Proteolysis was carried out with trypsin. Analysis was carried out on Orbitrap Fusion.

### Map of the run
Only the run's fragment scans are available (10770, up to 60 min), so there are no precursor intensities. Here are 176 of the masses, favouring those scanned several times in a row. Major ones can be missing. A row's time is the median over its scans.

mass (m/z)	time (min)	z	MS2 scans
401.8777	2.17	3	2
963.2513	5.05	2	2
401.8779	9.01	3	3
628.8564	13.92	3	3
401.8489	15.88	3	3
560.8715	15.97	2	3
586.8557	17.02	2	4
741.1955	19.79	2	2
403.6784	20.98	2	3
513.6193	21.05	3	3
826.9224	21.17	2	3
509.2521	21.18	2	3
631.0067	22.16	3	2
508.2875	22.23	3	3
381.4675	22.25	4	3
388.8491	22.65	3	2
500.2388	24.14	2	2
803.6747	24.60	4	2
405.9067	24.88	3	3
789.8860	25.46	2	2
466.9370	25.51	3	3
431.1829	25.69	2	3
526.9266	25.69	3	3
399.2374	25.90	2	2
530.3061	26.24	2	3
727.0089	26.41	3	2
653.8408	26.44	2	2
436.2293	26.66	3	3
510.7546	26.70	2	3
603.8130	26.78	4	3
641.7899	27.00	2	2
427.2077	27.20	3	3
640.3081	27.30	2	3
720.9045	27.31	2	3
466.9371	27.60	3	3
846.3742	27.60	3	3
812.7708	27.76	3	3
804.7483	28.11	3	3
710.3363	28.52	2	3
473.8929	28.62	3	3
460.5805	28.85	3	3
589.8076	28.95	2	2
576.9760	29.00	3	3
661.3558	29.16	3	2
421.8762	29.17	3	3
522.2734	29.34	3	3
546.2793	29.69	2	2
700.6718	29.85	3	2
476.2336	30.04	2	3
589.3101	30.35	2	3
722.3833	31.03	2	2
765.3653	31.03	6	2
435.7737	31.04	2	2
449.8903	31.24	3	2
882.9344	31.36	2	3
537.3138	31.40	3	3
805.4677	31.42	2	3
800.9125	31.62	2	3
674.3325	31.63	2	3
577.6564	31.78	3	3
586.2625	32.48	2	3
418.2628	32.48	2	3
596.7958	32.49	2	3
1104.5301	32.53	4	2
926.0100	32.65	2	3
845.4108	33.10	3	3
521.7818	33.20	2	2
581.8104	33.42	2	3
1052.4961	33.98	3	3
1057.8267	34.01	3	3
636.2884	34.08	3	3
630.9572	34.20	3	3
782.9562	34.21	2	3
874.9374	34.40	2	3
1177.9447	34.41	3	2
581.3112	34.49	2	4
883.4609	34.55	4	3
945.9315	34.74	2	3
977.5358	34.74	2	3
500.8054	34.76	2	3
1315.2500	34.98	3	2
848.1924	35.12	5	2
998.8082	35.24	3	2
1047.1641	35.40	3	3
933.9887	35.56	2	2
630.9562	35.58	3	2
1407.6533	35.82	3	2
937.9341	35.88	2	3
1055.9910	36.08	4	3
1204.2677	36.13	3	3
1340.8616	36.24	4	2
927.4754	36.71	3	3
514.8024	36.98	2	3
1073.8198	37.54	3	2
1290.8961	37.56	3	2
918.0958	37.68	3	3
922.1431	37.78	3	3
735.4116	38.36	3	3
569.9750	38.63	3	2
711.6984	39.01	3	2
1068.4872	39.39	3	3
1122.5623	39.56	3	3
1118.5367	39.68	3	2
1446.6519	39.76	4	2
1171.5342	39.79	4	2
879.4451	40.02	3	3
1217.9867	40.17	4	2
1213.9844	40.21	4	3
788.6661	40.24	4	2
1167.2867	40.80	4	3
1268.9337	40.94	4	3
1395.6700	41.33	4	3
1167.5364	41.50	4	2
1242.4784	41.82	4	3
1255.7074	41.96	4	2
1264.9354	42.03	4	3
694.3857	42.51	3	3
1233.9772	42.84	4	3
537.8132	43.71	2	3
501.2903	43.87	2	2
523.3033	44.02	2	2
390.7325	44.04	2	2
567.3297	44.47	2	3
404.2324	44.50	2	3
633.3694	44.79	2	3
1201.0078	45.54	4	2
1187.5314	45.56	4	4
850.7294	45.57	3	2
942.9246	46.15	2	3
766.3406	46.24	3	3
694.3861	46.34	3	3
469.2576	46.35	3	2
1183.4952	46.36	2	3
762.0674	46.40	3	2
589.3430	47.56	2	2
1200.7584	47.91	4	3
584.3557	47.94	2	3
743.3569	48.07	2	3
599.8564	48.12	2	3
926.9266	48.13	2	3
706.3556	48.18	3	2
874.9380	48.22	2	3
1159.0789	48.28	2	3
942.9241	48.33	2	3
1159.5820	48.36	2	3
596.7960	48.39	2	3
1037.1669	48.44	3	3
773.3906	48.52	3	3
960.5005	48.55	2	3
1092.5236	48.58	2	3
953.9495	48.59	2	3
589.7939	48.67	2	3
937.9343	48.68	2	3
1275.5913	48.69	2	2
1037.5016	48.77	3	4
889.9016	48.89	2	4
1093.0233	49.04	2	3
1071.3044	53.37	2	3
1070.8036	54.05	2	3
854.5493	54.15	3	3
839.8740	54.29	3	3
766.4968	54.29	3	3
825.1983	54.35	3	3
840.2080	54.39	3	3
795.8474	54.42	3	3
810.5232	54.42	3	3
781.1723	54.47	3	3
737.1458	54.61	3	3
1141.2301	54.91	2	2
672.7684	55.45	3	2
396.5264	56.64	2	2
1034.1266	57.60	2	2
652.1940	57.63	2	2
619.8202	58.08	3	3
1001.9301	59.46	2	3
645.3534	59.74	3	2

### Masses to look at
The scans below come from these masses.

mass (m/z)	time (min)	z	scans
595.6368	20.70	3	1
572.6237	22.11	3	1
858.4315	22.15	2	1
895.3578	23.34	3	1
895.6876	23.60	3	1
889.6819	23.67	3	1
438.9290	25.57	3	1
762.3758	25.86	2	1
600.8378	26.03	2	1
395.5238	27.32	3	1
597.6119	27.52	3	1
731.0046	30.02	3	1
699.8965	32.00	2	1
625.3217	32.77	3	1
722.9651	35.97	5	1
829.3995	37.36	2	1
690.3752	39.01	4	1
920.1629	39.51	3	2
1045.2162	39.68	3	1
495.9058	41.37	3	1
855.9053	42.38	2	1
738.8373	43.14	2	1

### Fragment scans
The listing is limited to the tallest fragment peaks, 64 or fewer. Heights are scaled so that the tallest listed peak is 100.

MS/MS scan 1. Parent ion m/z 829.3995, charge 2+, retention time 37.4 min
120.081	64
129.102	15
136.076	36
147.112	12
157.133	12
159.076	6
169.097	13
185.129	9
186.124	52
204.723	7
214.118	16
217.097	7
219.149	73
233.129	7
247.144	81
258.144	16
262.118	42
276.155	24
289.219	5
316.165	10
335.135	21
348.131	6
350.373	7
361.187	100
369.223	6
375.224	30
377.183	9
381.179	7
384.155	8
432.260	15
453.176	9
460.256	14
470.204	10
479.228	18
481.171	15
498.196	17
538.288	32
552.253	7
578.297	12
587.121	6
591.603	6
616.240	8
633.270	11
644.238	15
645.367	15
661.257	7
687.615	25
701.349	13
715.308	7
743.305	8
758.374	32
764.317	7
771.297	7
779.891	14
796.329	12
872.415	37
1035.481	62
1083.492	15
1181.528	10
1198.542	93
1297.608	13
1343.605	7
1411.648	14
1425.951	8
ID: VFNVYYNGYYVEK
Estimated probability: 99%
Peak labels:
361.187,b3
1198.542,y9
247.144,b2
219.149,a2
120.081,Imm-F
1035.481,y8
186.124,int. NV-28
262.118,int. FN
872.415,y7
136.076,Imm-Y
758.374,y6
538.288,y4
375.224,y3
276.155,y2
335.135,int. YNG
498.196,int. YYNG
214.118,int. NV
258.144,y2-18
129.102,y1-18
432.260,a4
1411.648,y11
460.256,b4
1297.608,y10
701.349,y5
147.112,y1
377.183,int. NVY
384.155,int. GYY

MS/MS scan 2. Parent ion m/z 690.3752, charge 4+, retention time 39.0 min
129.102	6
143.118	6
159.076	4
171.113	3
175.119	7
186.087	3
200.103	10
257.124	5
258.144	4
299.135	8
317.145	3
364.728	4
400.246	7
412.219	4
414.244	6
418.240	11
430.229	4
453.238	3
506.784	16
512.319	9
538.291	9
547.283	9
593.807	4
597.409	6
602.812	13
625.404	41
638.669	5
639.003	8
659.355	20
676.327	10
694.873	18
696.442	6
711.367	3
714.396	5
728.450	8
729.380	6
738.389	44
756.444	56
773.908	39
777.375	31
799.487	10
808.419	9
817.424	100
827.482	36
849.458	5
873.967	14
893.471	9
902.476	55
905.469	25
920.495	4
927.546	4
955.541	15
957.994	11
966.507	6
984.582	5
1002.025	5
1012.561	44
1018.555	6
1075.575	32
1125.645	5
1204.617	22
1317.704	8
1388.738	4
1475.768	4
ID: LRELLMAQGLSASALEGLKTEEGSVR
Estimated probability: 99%
Peak labels:
817.424,y16^2
756.444,b6
902.476,y18^2
1012.561,b9
738.389,y14^2
625.404,b5
773.908,y15^2
827.482,b7
1075.575,y10
777.375,y7
905.469,y8
1204.617,y11
659.355,y12^2
694.873,y13^2
506.784,b9^2
955.541,b8
873.967,y17^2
602.812,y11^2
957.994,y19-17^2
418.240,y4
799.487,a7
200.103,int. AQ
676.327,y6
512.319,b4
538.291,y10^2
547.283,y5
808.419,y16-18^2
893.471,y18-18^2
1317.704,y12
728.450,a6
175.119,y1
1018.555,y9
966.507,y19^2
597.409,a5
143.118,int. GL-28
729.380,y14-18^2
414.244,b7^2
1002.025,y20^2
257.124,int. AQG
1125.645,b10
593.807,y11-18^2
1388.738,y13
159.076,int. SA
927.546,a8
1475.768,y14
258.144,int. GLS
317.145,int. SASA
171.113,int. GL
453.238,y8^2
186.087,int. QG

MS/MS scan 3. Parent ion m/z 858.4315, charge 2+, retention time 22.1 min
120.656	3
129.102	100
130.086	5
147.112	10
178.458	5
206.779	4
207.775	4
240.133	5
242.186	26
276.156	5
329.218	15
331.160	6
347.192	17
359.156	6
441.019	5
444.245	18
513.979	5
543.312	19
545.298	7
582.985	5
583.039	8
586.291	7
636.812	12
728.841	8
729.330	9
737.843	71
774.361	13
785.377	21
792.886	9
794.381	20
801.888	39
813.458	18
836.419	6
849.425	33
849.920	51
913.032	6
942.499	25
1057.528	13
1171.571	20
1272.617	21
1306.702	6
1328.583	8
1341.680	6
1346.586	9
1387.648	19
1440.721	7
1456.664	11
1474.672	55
ID: LKSDTNDENRPVAEK
Estimated probability: 99%
Peak labels:
129.102,y1-18
737.843,y13^2
1474.672,y13
849.920,precursor-17^2
801.888,y14^2
849.425,precursor-18^2
242.186,b2
942.499,y8
785.377,b14^2
1272.617,y11
1171.571,y10
543.312,y5
1387.648,y12
444.245,b4
813.458,y7
347.192,y3
329.218,b3
774.361,b7
1057.528,y9
636.812,y11^2
1456.664,y13-18
147.112,y1
792.886,y14-18^2
729.330,y13-17^2
728.841,y13-18^2
545.298,b5
1440.721,b13
586.291,y10^2
331.160,int. KSD
130.086,y1-17
276.156,y2

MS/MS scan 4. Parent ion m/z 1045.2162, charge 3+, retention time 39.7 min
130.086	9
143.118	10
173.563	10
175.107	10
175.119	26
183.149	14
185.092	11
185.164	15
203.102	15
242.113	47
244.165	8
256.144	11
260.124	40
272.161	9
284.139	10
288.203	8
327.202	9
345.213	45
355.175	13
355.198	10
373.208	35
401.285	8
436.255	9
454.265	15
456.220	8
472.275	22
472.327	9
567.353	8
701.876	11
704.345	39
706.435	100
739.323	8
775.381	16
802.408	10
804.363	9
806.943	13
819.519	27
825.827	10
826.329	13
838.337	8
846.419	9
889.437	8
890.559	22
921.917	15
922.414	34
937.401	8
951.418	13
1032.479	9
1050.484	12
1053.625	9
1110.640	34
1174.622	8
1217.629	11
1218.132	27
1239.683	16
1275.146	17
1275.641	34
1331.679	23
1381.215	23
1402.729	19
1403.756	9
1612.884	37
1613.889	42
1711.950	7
ID: TTGIVLDSGDGVS[-18.0106]HTVPIYEGYALPHAILR
Estimated probability: 25%
Competing matches: TTGIVLDS[-18.0106]GDGVSHTVPIYEGYALPHAILR 25%; TTGIVLDSGD[-18.0106]GVSHTVPIYEGYALPHAILR 25%; TTGIVLDSGDGVSHT[-18.0106]VPIYEGYALPHAILR 5%
Peak labels, taking the likeliest candidate:
706.435,y6
242.113,b3-18
345.213,a4
1613.889,y14 isotope
260.124,b3
1612.884,y14
373.208,b4
1275.641,y24^2 isotope
1110.640,y10
819.519,y7
1218.132,y23^2 isotope
175.119,y1
1381.215,y26^2
890.559,y8
472.275,b5
1275.146,y24^2
1239.683,y11
454.265,b5-18
203.102,b2
806.943,y14^2
185.092,b2-18
701.876,y12^2
1217.629,y23^2
175.107,a2
355.198,b4-18
472.327,y4
1053.625,y9
272.161,int. TGI
401.285,y3
288.203,y2
567.353,b6-18
1711.950,y15

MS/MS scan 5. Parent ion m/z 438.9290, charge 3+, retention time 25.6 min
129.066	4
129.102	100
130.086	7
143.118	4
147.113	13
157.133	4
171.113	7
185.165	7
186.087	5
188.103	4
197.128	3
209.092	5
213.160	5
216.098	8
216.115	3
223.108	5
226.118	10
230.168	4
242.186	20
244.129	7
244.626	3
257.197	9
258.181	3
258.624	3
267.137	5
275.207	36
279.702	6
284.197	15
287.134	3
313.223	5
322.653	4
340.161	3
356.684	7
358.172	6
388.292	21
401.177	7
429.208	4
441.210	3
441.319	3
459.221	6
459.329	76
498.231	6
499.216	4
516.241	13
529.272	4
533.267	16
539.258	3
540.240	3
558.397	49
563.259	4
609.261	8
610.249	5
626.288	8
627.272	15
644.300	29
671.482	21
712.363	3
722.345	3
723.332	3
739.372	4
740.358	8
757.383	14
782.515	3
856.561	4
ID: DKNTGQLVALKK
Estimated probability: 99%
Peak labels:
129.102,y1-18
459.329,y4
558.397,y5
275.207,y2
644.300,b6
388.292,y3
671.482,y6
242.186,int. LK
627.272,b6-17
284.197,int. LVA
757.383,b7
516.241,b5
147.113,y1
226.118,b2-18
257.197,y2-18
740.358,b7-17
626.288,b6-18
216.098,int. NT
185.165,int. LV-28
171.113,int. VA
244.129,b2
130.086,y1-17
401.177,int. NTGQ
459.221,b4
358.172,b3
498.231,b5-18
279.702,y5^2
213.160,int. LV
313.223,int. ALK
186.087,int. GQ
322.653,b6^2
739.372,b7-18
230.168,y4^2
143.118,int. VA-28
188.103,int. NT-28
856.561,y8
499.216,b5-17
441.210,b4-18
340.161,b3-18
258.624,b5^2
782.515,y7-17
258.181,y2-17
441.319,y4-18
287.134,int. TGQ

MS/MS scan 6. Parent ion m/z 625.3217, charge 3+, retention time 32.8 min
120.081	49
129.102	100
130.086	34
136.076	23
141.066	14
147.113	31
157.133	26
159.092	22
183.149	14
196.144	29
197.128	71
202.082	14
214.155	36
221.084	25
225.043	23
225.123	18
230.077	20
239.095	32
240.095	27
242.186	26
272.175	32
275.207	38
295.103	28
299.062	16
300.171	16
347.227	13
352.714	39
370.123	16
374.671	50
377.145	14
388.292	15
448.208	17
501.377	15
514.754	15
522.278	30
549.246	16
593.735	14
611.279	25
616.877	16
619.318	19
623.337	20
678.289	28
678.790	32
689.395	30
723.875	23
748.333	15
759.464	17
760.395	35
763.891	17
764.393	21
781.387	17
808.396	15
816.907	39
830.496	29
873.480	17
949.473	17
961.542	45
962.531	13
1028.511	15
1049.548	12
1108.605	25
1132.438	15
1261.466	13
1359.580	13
ID: unassigned

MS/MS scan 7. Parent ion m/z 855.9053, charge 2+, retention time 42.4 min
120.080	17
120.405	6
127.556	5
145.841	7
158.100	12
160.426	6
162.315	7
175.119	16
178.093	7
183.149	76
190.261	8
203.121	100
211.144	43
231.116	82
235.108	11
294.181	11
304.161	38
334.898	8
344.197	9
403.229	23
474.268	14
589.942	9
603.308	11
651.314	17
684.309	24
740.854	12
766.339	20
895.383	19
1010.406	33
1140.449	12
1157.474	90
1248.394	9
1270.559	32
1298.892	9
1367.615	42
ID: MVLPIFDEDDNQFK
Estimated probability: 99%
Peak labels:
203.121,a2
1157.474,y9
231.116,b2
183.149,int. LP-28
211.144,int. LP
1367.615,y11
1010.406,y8
1270.559,y10
684.309,y11^2
766.339,y6
895.383,y7
651.314,y5
120.080,Imm-F
1140.449,y9-17
740.854,y12^2
294.181,y2
344.197,b3

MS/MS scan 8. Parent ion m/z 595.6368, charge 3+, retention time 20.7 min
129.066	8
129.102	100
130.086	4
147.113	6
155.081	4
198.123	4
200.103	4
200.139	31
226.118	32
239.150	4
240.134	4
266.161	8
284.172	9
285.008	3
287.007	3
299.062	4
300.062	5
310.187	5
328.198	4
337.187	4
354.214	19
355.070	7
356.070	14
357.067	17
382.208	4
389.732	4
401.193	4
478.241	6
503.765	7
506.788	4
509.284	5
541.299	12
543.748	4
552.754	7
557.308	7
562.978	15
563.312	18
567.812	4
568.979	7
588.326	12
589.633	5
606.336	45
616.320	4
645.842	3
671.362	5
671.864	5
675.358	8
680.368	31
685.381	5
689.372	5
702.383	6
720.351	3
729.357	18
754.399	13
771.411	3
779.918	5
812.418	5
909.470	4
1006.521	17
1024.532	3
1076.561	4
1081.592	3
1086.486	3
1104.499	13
ID: GAAKPQKPPHS[+79.9663]PPQHK
Estimated probability: 98%
Peak labels:
129.102,y1-18
606.336,y5
226.118,int. PQ
200.139,int. AK
680.368,y12-98^2
354.214,int. KPQ
563.312,precursor-98^3 isotope
729.357,y12^2
1006.521,y9-98
562.978,precursor-98^3
1104.499,y9
541.299,b11-98^2
284.172,y2
266.161,y2-18
129.066,b2
675.358,y6-98
552.754,y9^2
503.765,y9-98^2
147.113,y1
702.383,b14-98^2
812.418,y7-98
310.187,b4-18
589.633,precursor-18^3
685.381,int. PQKPPH
509.284,y4
389.732,b8^2
198.123,int. PQ-28
909.470,y8-98
543.748,y9-18^2
328.198,b4
567.812,y10-98^2
130.086,y1-17
506.788,b10^2
200.103,b3
1086.486,y9-18
1081.592,b11-98
720.351,y12-18^2

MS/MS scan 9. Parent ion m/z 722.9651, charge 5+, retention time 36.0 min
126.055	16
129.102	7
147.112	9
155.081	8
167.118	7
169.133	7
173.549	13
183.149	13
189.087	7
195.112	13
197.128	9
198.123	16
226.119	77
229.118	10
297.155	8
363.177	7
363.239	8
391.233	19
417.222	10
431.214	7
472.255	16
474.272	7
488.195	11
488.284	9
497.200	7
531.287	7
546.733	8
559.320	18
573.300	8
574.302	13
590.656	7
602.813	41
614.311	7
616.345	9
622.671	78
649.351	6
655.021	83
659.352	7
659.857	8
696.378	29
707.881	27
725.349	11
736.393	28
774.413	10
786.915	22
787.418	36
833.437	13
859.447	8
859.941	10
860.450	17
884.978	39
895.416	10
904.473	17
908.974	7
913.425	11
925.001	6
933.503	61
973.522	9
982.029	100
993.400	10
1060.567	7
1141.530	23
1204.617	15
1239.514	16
ID: no peptide assigned

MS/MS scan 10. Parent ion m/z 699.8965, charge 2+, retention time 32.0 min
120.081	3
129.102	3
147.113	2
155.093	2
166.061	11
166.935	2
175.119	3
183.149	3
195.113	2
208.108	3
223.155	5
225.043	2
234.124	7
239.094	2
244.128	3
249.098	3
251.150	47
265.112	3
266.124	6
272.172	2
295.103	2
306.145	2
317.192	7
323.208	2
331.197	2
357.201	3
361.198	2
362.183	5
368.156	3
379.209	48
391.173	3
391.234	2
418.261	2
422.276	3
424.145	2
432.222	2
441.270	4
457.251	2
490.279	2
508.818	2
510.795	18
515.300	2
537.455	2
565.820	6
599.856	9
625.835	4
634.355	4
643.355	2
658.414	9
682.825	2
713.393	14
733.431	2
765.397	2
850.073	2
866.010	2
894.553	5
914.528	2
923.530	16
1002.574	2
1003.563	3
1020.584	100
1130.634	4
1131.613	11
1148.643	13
ID: IHQPPLPALDAAR
Estimated probability: 99%
Peak labels:
1020.584,y10
379.209,b3
251.150,b2
510.795,y10^2
923.530,y9
713.393,y7
1148.643,y11
1131.613,y11-17
317.192,y3
266.124,int. HQ
565.820,y11-18^2
362.183,b3-17
223.155,a2
1130.634,y11-18
1003.563,y10-17
175.119,y1
357.201,y7^2
643.355,y12^2
361.198,b3-18
1002.574,y10-18
195.113,int. PP
432.222,y4

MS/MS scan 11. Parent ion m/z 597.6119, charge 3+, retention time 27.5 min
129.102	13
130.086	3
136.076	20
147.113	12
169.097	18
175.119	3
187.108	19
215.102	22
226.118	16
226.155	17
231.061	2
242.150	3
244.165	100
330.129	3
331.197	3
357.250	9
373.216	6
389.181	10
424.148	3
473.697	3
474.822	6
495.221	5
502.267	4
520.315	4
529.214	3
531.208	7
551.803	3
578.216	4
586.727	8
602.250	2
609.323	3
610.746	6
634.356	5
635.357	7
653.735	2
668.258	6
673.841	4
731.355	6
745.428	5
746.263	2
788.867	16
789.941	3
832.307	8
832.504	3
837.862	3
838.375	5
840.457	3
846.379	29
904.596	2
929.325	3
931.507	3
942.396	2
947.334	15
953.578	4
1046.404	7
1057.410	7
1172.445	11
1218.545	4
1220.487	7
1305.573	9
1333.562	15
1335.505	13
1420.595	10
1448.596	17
ID: VDDDEDRSNPQYIPK
Estimated probability: 99%
Peak labels:
244.165,y2
846.379,y14^2
215.102,b2
136.076,Imm-Y
187.108,a2
226.155,y2-18
226.118,int. PQ
788.867,y13^2
129.102,y1-18
147.113,y1
389.181,int. PQY
357.250,y3
1046.404,b9
731.355,y12^2
373.216,y6^2
745.428,y6
673.841,y11^2
520.315,y4
502.267,int. PQYI
837.862,y14-17^2
551.803,y9^2
330.129,b3
130.086,y1-17
609.323,y10^2
231.061,int. DD

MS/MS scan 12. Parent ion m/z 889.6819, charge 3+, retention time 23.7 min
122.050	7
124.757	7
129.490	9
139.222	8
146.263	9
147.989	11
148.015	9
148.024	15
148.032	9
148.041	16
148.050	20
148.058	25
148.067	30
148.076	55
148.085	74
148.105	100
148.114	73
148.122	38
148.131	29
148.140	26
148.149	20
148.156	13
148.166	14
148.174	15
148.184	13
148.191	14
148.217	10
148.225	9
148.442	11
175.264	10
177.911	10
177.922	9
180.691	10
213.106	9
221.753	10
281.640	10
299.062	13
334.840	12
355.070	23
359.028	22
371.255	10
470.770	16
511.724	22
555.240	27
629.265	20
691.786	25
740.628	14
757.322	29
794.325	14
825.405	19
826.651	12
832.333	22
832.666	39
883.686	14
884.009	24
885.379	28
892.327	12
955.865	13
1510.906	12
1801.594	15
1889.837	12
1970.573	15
ID: GDDRDGYYGNGDTGDSHQQN[-17.0265]ENGGR
Estimated probability: 20%
Competing matches: GDDRDGYYGNGDTGDSHQQNEN[-17.0265]GGR 20%
Peak labels, taking the likeliest candidate:
832.666,y23^3 isotope
757.322,y7
885.379,y8
555.240,y10^2
691.786,y13^2
884.009,precursor-17^3
511.724,y9^2
832.333,y23^3
629.265,y6
883.686,precursor-18^3
955.865,b18^2

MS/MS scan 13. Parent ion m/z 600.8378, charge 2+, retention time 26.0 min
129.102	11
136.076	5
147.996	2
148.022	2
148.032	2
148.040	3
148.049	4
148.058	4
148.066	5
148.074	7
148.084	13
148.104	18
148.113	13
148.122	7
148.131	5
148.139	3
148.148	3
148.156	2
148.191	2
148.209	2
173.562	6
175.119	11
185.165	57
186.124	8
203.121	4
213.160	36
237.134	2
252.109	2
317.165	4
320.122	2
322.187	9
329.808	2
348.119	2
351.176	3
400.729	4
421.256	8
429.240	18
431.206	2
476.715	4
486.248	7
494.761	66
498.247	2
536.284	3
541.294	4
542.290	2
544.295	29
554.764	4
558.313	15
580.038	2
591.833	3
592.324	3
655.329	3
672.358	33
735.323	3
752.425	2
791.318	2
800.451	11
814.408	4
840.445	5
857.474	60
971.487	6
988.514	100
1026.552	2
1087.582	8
ID: IVMGKNHVFR
Estimated probability: 99%
Peak labels:
988.514,y8
494.761,y8^2
857.474,y7
185.165,a2
213.160,b2
672.358,y5
544.295,y9^2
429.240,y7^2
558.313,y4
175.119,y1
800.451,y6
322.187,y2
421.256,y3
186.124,int. GK
1087.582,y9
486.248,y8-17^2
971.487,y8-17
840.445,y7-17
400.729,y6^2
317.165,int. MGK
655.329,y5-17
351.176,int. NHV
591.833,precursor-18^2
592.324,precursor-17^2
252.109,int. NH
237.134,int. HV
1026.552,b9
431.206,int. MGKN
498.247,int. NHVF

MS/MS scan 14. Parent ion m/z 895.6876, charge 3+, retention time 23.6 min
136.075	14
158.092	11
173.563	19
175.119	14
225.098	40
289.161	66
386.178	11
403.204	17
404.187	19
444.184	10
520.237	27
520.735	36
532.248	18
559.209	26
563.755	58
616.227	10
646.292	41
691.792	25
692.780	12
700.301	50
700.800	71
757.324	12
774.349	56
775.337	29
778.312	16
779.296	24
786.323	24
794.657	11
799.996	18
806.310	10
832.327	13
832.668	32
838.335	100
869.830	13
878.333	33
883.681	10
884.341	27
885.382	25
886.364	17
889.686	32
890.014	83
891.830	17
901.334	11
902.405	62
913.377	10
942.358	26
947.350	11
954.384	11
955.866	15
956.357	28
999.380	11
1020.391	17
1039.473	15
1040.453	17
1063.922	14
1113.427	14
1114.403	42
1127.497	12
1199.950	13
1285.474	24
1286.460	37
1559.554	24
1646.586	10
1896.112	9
ID: GDDRDGYYGN[+0.9840]GDTGDSHQQNENGGR
Estimated probability: 99%
Peak labels:
838.335,y23^3
890.014,precursor-17^3
700.800,y13^2 isotope
289.161,y3
902.405,y8
563.755,y10^2
774.349,y7
700.301,y13^2
1114.403,b10
646.292,y6
225.098,int. SH
1286.460,b12
889.686,precursor-18^3
956.357,b18^2
520.237,y9^2
942.358,b8
559.209,b5
885.382,y8-17
691.792,y13-17^2
786.323,y15^2
779.296,b7
1559.554,b15
799.996,y22^3
532.248,y5
403.204,y4
1020.391,b19^2
1039.473,y9
175.119,y1
1063.922,y20^2
136.075,Imm-Y
757.324,y7-17
158.092,y1-17
999.380,b9
386.178,y4-17
947.350,b18-18^2
1646.586,b16
616.227,b6
444.184,b4

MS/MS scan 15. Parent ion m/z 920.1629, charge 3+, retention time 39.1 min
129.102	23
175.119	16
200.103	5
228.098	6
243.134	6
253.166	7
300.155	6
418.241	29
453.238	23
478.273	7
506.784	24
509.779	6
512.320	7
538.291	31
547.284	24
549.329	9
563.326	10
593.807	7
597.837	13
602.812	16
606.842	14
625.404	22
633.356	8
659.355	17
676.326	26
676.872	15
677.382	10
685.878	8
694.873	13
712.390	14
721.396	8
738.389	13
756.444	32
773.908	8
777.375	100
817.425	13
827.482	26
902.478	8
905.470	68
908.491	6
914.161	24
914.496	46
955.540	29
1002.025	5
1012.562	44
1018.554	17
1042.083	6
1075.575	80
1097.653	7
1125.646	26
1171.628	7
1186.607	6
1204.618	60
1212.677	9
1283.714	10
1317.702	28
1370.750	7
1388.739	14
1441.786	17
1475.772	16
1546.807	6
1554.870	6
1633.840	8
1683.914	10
The same neutral mass as scan 2, at another charge and at about the same time. Shared peaks include scan 2's y13, y13^2, y14, y14^2, y15^2, y16^2, y18^2 and y20^2.
ID: LRELLMAQGLSASALEGLKTEEGSVR
Estimated probability: 99%
Peak labels:
777.375,y7
1075.575,y10
905.470,y8
1204.618,y11
914.496,precursor-17^3
1012.562,b9
756.444,b6
538.291,y10^2
418.241,y4
955.540,b8
1317.702,y12
676.326,y6
1125.646,b10
827.482,b7
506.784,b9^2
914.161,precursor-18^3
547.284,y5
453.238,y8^2
625.404,b5
1018.554,y9
659.355,y12^2
1441.786,b14
1475.772,y14
602.812,y11^2
175.119,y1
676.872,b13-18^2
1388.739,y13
712.390,b14-18^2
606.842,b11^2
597.837,b11-18^2
738.389,y14^2
817.425,y16^2
694.873,y13^2
1283.714,b12
1683.914,b16
563.326,b10^2
1212.677,b11
902.478,y18^2
633.356,b12-18^2
1633.840,y16
685.878,b13^2
721.396,b14^2
773.908,y15^2
593.807,y11-18^2
1370.750,b13
1097.653,a10
253.166,b2-17
512.320,b4
1171.628,y23-18^2
478.273,b8^2
1546.807,y15
1554.870,b15
300.155,int. LEG
509.779,y9^2
1042.083,b20^2
1186.607,y11-18
243.134,int. EL
1002.025,y20^2
200.103,int. AQ

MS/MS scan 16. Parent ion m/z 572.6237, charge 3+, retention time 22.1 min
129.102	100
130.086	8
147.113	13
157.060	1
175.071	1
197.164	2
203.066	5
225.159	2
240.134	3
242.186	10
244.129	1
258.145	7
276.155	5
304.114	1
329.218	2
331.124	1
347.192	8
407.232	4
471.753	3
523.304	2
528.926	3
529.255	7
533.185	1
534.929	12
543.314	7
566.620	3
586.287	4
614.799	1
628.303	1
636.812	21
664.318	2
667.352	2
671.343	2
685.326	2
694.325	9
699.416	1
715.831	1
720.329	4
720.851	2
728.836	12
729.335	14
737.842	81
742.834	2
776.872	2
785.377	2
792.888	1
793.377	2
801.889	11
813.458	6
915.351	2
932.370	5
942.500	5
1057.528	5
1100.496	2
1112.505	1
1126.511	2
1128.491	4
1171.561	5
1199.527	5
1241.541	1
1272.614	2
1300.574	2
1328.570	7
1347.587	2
The same neutral mass as scan 3, at another charge and at about the same time. The peaks in common include scan 3's y8, y9, y10, y10^2, y11, y11^2, y13^2 and y14^2.
ID: LKSDTNDENRPVAEK
Estimated probability: 99%
Peak labels:
129.102,y1-18
737.842,y13^2
636.812,y11^2
729.335,y13-17^2
147.113,y1
534.929,y14^3
728.836,y13-18^2
801.889,y14^2
242.186,b2
694.325,y12^2
347.192,y3
130.086,y1-17
543.314,y5
258.145,y2-18
813.458,y7
942.500,y8
276.155,y2
1057.528,y9
1171.561,y10
203.066,int. SD
586.287,y10^2
407.232,y7^2
566.620,precursor-18^3
471.753,y8^2
793.377,y14-17^2
225.159,b2-17
785.377,b14^2
1272.614,y11
720.851,b13^2
329.218,b3
776.872,b14-17^2
792.888,y14-18^2
699.416,y6
175.071,int. SD-28
304.114,int. SDT
331.124,int. DTN
628.303,y11-17^2

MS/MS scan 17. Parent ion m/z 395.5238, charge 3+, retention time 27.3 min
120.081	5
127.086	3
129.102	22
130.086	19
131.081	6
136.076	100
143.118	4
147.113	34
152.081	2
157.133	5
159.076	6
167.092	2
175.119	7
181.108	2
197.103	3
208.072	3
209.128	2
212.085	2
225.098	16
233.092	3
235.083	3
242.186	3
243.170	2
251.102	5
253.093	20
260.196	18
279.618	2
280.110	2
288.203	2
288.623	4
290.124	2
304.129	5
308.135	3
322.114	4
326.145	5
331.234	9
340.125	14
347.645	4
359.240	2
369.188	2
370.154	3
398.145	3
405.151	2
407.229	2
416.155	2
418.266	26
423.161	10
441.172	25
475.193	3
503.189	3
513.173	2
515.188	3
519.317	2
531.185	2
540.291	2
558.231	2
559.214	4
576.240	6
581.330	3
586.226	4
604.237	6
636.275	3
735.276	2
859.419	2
ID: TSHDYYSALK
Estimated probability: 99%
Peak labels:
136.076,Imm-Y
147.113,y1
418.266,y4
441.172,b4
129.102,y1-18
253.093,int. HD
130.086,y1-17
260.196,y2
225.098,int. SH
340.125,int. SHD
423.161,b4-18
331.234,y3
604.237,b5
159.076,int. SA
131.081,int. SA-28
576.240,a5
326.145,b3
251.102,int. YS
586.226,b5-18
322.114,int. SHD-18
581.330,y5
197.103,int. SH-28
503.189,int. SHDY
233.092,int. YS-18
308.135,b3-18
242.186,y2-18
859.419,y7
416.155,int. HDY
212.085,b4-18^2
243.170,y2-17

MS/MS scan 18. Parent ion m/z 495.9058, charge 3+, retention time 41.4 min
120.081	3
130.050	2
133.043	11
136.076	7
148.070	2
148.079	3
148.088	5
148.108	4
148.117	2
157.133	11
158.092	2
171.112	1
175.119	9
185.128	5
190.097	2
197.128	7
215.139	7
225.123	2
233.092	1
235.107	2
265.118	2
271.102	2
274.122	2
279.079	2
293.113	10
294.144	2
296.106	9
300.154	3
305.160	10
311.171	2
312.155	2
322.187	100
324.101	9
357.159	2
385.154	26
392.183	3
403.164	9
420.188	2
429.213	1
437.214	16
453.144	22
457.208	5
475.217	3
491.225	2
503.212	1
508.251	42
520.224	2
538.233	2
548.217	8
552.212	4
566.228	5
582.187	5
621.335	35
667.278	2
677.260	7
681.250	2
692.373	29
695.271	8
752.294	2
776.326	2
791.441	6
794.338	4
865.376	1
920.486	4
ID: EIC[+57.0215]YEVALADFR
Estimated probability: 99%
Peak labels:
322.187,y2
508.251,y4
621.335,y5
692.373,y6
385.154,b3-18
453.144,int. C[+57.0215]YE
437.214,y3
157.133,int. AL-28
133.043,Imm-C(cam)
293.113,int. YE
305.160,y2-17
296.106,int. C[+57.0215]Y-28
403.164,b3
324.101,int. C[+57.0215]Y
175.119,y1
695.271,b5
548.217,b4-18
215.139,a2
136.076,Imm-Y
677.260,b5-18
791.441,y7
185.128,int. AL
566.228,b4
552.212,int. C[+57.0215]YEV
794.338,b6
920.486,y8
120.081,Imm-F
300.154,int. EVA
392.183,int. YEV
158.092,y1-17
667.278,a5
225.123,b2-18
420.188,y3-17
538.233,a4
265.118,int. YE-28
491.225,y4-17
311.171,y5^2
776.326,b6-18
274.122,int. IC[+57.0215]
865.376,b7
171.112,int. VA

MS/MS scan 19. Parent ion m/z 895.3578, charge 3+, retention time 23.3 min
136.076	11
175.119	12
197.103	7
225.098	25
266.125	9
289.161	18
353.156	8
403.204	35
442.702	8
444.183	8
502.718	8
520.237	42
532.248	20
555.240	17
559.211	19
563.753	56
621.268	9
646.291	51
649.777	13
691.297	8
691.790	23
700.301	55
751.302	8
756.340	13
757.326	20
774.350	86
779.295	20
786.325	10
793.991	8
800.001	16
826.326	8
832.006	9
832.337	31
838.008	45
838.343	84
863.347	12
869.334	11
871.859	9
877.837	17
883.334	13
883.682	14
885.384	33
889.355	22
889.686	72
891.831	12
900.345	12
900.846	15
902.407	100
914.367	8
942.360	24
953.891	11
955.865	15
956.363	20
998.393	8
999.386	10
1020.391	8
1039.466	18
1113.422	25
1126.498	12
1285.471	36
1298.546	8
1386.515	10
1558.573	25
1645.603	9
Against scan 14, this peptide measures about 0.99 Da lighter. Shared peaks include scan 14's y6, y7, y8, y9, y9^2, y10^2, y13^2 and y15^2. Shifted by that mass, divided by the ion's charge: that scan's b10 to 1113.422, b12 to 1285.471, b15 to 1558.573, b16 to 1645.603, b18^2 to 955.865.
ID: GDDRDGYYGNGDTGDSHQQNENGGR
Estimated probability: 99%
Peak labels:
902.407,y8
774.350,y7
838.343,y23^3 isotope
889.686,precursor-17^3
563.753,y10^2
700.301,y13^2
646.291,y6
838.008,y23^3
520.237,y9^2
1285.471,b12
403.204,y4
885.384,y8-17
225.098,int. SH
1113.422,b10
1558.573,b15
942.360,b8
691.790,y13-17^2
889.355,precursor-18^3
532.248,y5
956.363,b18^2 isotope
779.295,b7
757.326,y7-17
559.211,b5
1039.466,y9
289.161,y3
555.240,y10-17^2
955.865,b18^2
649.777,y12^2
756.340,y7-18
891.831,b17^2
175.119,y1
863.347,y17-17^2
1126.498,y10
136.076,Imm-Y
786.325,y15^2
1386.515,b13
999.386,b9
1645.603,b16
871.859,y17^2
266.125,int. HQ
621.268,y11^2
353.156,int. SHQ
691.297,y13-18^2
444.183,b4
914.367,a8
442.702,y8-18^2
1298.546,y12
751.302,a7
197.103,int. SH-28

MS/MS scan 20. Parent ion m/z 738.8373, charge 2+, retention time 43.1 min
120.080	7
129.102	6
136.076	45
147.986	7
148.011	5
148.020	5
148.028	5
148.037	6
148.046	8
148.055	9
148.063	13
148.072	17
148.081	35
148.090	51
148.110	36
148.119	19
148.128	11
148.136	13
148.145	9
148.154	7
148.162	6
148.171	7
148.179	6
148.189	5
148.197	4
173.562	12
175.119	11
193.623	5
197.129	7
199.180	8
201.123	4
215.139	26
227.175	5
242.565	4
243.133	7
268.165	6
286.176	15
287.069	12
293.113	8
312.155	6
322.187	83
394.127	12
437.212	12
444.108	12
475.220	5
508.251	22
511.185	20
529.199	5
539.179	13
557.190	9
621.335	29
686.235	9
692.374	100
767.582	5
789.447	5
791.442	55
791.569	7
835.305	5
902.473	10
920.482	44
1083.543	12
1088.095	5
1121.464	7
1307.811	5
Relative to scan 18, the neutral mass is about 9.04 Da lighter. Recurring here: scan 18's y1, y2, y3, y4, y5, y6, y7 and y8. Shifted by that mass: that scan's b3 to 394.127, b4 to 557.190, b5 to 686.235.
ID: EIC[+47.9847]YEVALADFR
Estimated probability: 90%
Peak labels:
692.374,y6
322.187,y2
791.442,y7
136.076,Imm-Y
920.482,y8
621.335,y5
215.139,a2
508.251,y4
539.179,b4-18
1083.543,y9
394.127,b3
437.212,y3
444.108,int. C[+47.9847]YE
175.119,y1
902.473,y8-18
557.190,b4
686.235,b5
293.113,int. YE
243.133,b2
120.080,Imm-F
529.199,a4

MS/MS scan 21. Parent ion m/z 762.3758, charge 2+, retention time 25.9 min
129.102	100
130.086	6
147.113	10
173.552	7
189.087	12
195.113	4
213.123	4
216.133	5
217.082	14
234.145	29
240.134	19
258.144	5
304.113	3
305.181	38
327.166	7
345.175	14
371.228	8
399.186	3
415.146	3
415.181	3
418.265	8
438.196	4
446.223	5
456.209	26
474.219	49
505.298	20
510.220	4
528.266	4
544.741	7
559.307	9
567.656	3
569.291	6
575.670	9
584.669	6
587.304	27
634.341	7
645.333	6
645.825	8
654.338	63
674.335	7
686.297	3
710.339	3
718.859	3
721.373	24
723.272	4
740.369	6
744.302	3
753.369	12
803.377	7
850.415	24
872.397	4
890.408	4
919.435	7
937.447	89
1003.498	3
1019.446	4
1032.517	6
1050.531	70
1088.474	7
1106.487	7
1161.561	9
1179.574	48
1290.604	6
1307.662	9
ID: SEKELSESESIASK
Estimated probability: 99%
Peak labels:
129.102,y1-18
937.447,y9
1050.531,y10
654.338,y12^2
474.219,b4
1179.574,y11
305.181,y3
234.145,y2
587.304,b5
456.209,b4-18
721.373,y7
850.415,y8
505.298,y5
240.134,int. EK-18
345.175,b3
217.082,b2
189.087,a2
753.369,precursor-18^2
147.113,y1
559.307,a5
1161.561,y11-18
1307.662,y12
645.825,y12-17^2
371.228,int. KEL
418.265,y4
1088.474,b10-18
1106.487,b10
634.341,y6
803.377,b7
327.166,b3-18
674.335,b6
544.741,b10-18^2
919.435,y9-18
130.086,y1-17
569.291,b5-18
645.333,y12-18^2
1290.604,b12
1032.517,y10-18
258.144,int. EK
446.223,a4
216.133,y2-18
890.408,b8
1019.446,b9
872.397,b8-18
710.339,y13-17^2
304.113,int. SES
718.859,y13^2

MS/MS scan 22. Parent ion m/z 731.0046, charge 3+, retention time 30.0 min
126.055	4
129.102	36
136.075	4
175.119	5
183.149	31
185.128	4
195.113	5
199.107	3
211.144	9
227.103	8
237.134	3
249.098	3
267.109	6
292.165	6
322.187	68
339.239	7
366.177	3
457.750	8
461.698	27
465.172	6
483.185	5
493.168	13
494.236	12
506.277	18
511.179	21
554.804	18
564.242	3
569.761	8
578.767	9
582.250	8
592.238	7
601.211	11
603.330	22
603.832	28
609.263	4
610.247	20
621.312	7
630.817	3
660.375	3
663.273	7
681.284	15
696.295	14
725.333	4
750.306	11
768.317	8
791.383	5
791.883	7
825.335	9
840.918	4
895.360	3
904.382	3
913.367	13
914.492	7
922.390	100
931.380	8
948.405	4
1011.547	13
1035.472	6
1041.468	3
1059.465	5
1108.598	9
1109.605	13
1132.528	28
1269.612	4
ID: EDEHVASYKPIPESDGDFR
Estimated probability: 99%
Peak labels:
922.390,y8
322.187,y2
183.149,int. PI-28
1132.528,y10
461.698,y8^2
511.179,b4
610.247,b5
681.284,b6
696.295,y6
493.168,b4-18
913.367,b8-18
494.236,y4
601.211,int. PESDGD
750.306,b7-18
825.335,y7
211.144,int. PI
578.767,b10^2
582.250,a5
931.380,b8
768.317,b7
227.103,int. PE
569.761,b10-18^2
663.273,b6-18
339.239,int. KPI
592.238,b5-18
791.883,y14^2 isotope
267.109,int. EH
292.165,int. YK
1035.472,y9
1059.465,b9
791.383,y14^2
175.119,y1
483.185,a4
1269.612,b11
725.333,precursor-17^3
136.075,Imm-Y
840.918,y15^2
609.263,y5
237.134,int. HV
199.107,int. PE-28
904.382,y8-18
1041.468,b9-18
249.098,int. EH-18
366.177,int. EHV
630.817,y11^2

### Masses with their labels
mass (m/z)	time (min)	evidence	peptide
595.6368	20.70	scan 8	GAAKPQKPPHS[+79.9663]PPQHK
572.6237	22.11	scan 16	LKSDTNDENRPVAEK
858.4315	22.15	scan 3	LKSDTNDENRPVAEK
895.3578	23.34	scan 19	GDDRDGYYGNGDTGDSHQQNENGGR
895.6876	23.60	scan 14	GDDRDGYYGN[+0.9840]GDTGDSHQQNENGGR
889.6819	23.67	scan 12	GDDRDGYYGNGDTGDSHQQN[-17.0265]ENGGR (only a guess)
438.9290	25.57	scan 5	DKNTGQLVALKK
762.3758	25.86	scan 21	SEKELSESESIASK
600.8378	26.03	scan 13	IVMGKNHVFR
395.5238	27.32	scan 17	TSHDYYSALK
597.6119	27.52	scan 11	VDDDEDRSNPQYIPK
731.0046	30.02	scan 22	EDEHVASYKPIPESDGDFR
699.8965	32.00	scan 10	IHQPPLPALDAAR
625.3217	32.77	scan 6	not assigned
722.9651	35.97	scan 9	not assigned
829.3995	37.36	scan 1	VFNVYYNGYYVEK
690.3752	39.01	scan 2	LRELLMAQGLSASALEGLKTEEGSVR
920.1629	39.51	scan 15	LRELLMAQGLSASALEGLKTEEGSVR
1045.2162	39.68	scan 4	TTGIVLDSGDGVS[-18.0106]HTVPIYEGYALPHAILR (site uncertain)
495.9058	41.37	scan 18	EIC[+57.0215]YEVALADFR
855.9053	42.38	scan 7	MVLPIFDEDDNQFK
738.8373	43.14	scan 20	EIC[+47.9847]YEVALADFR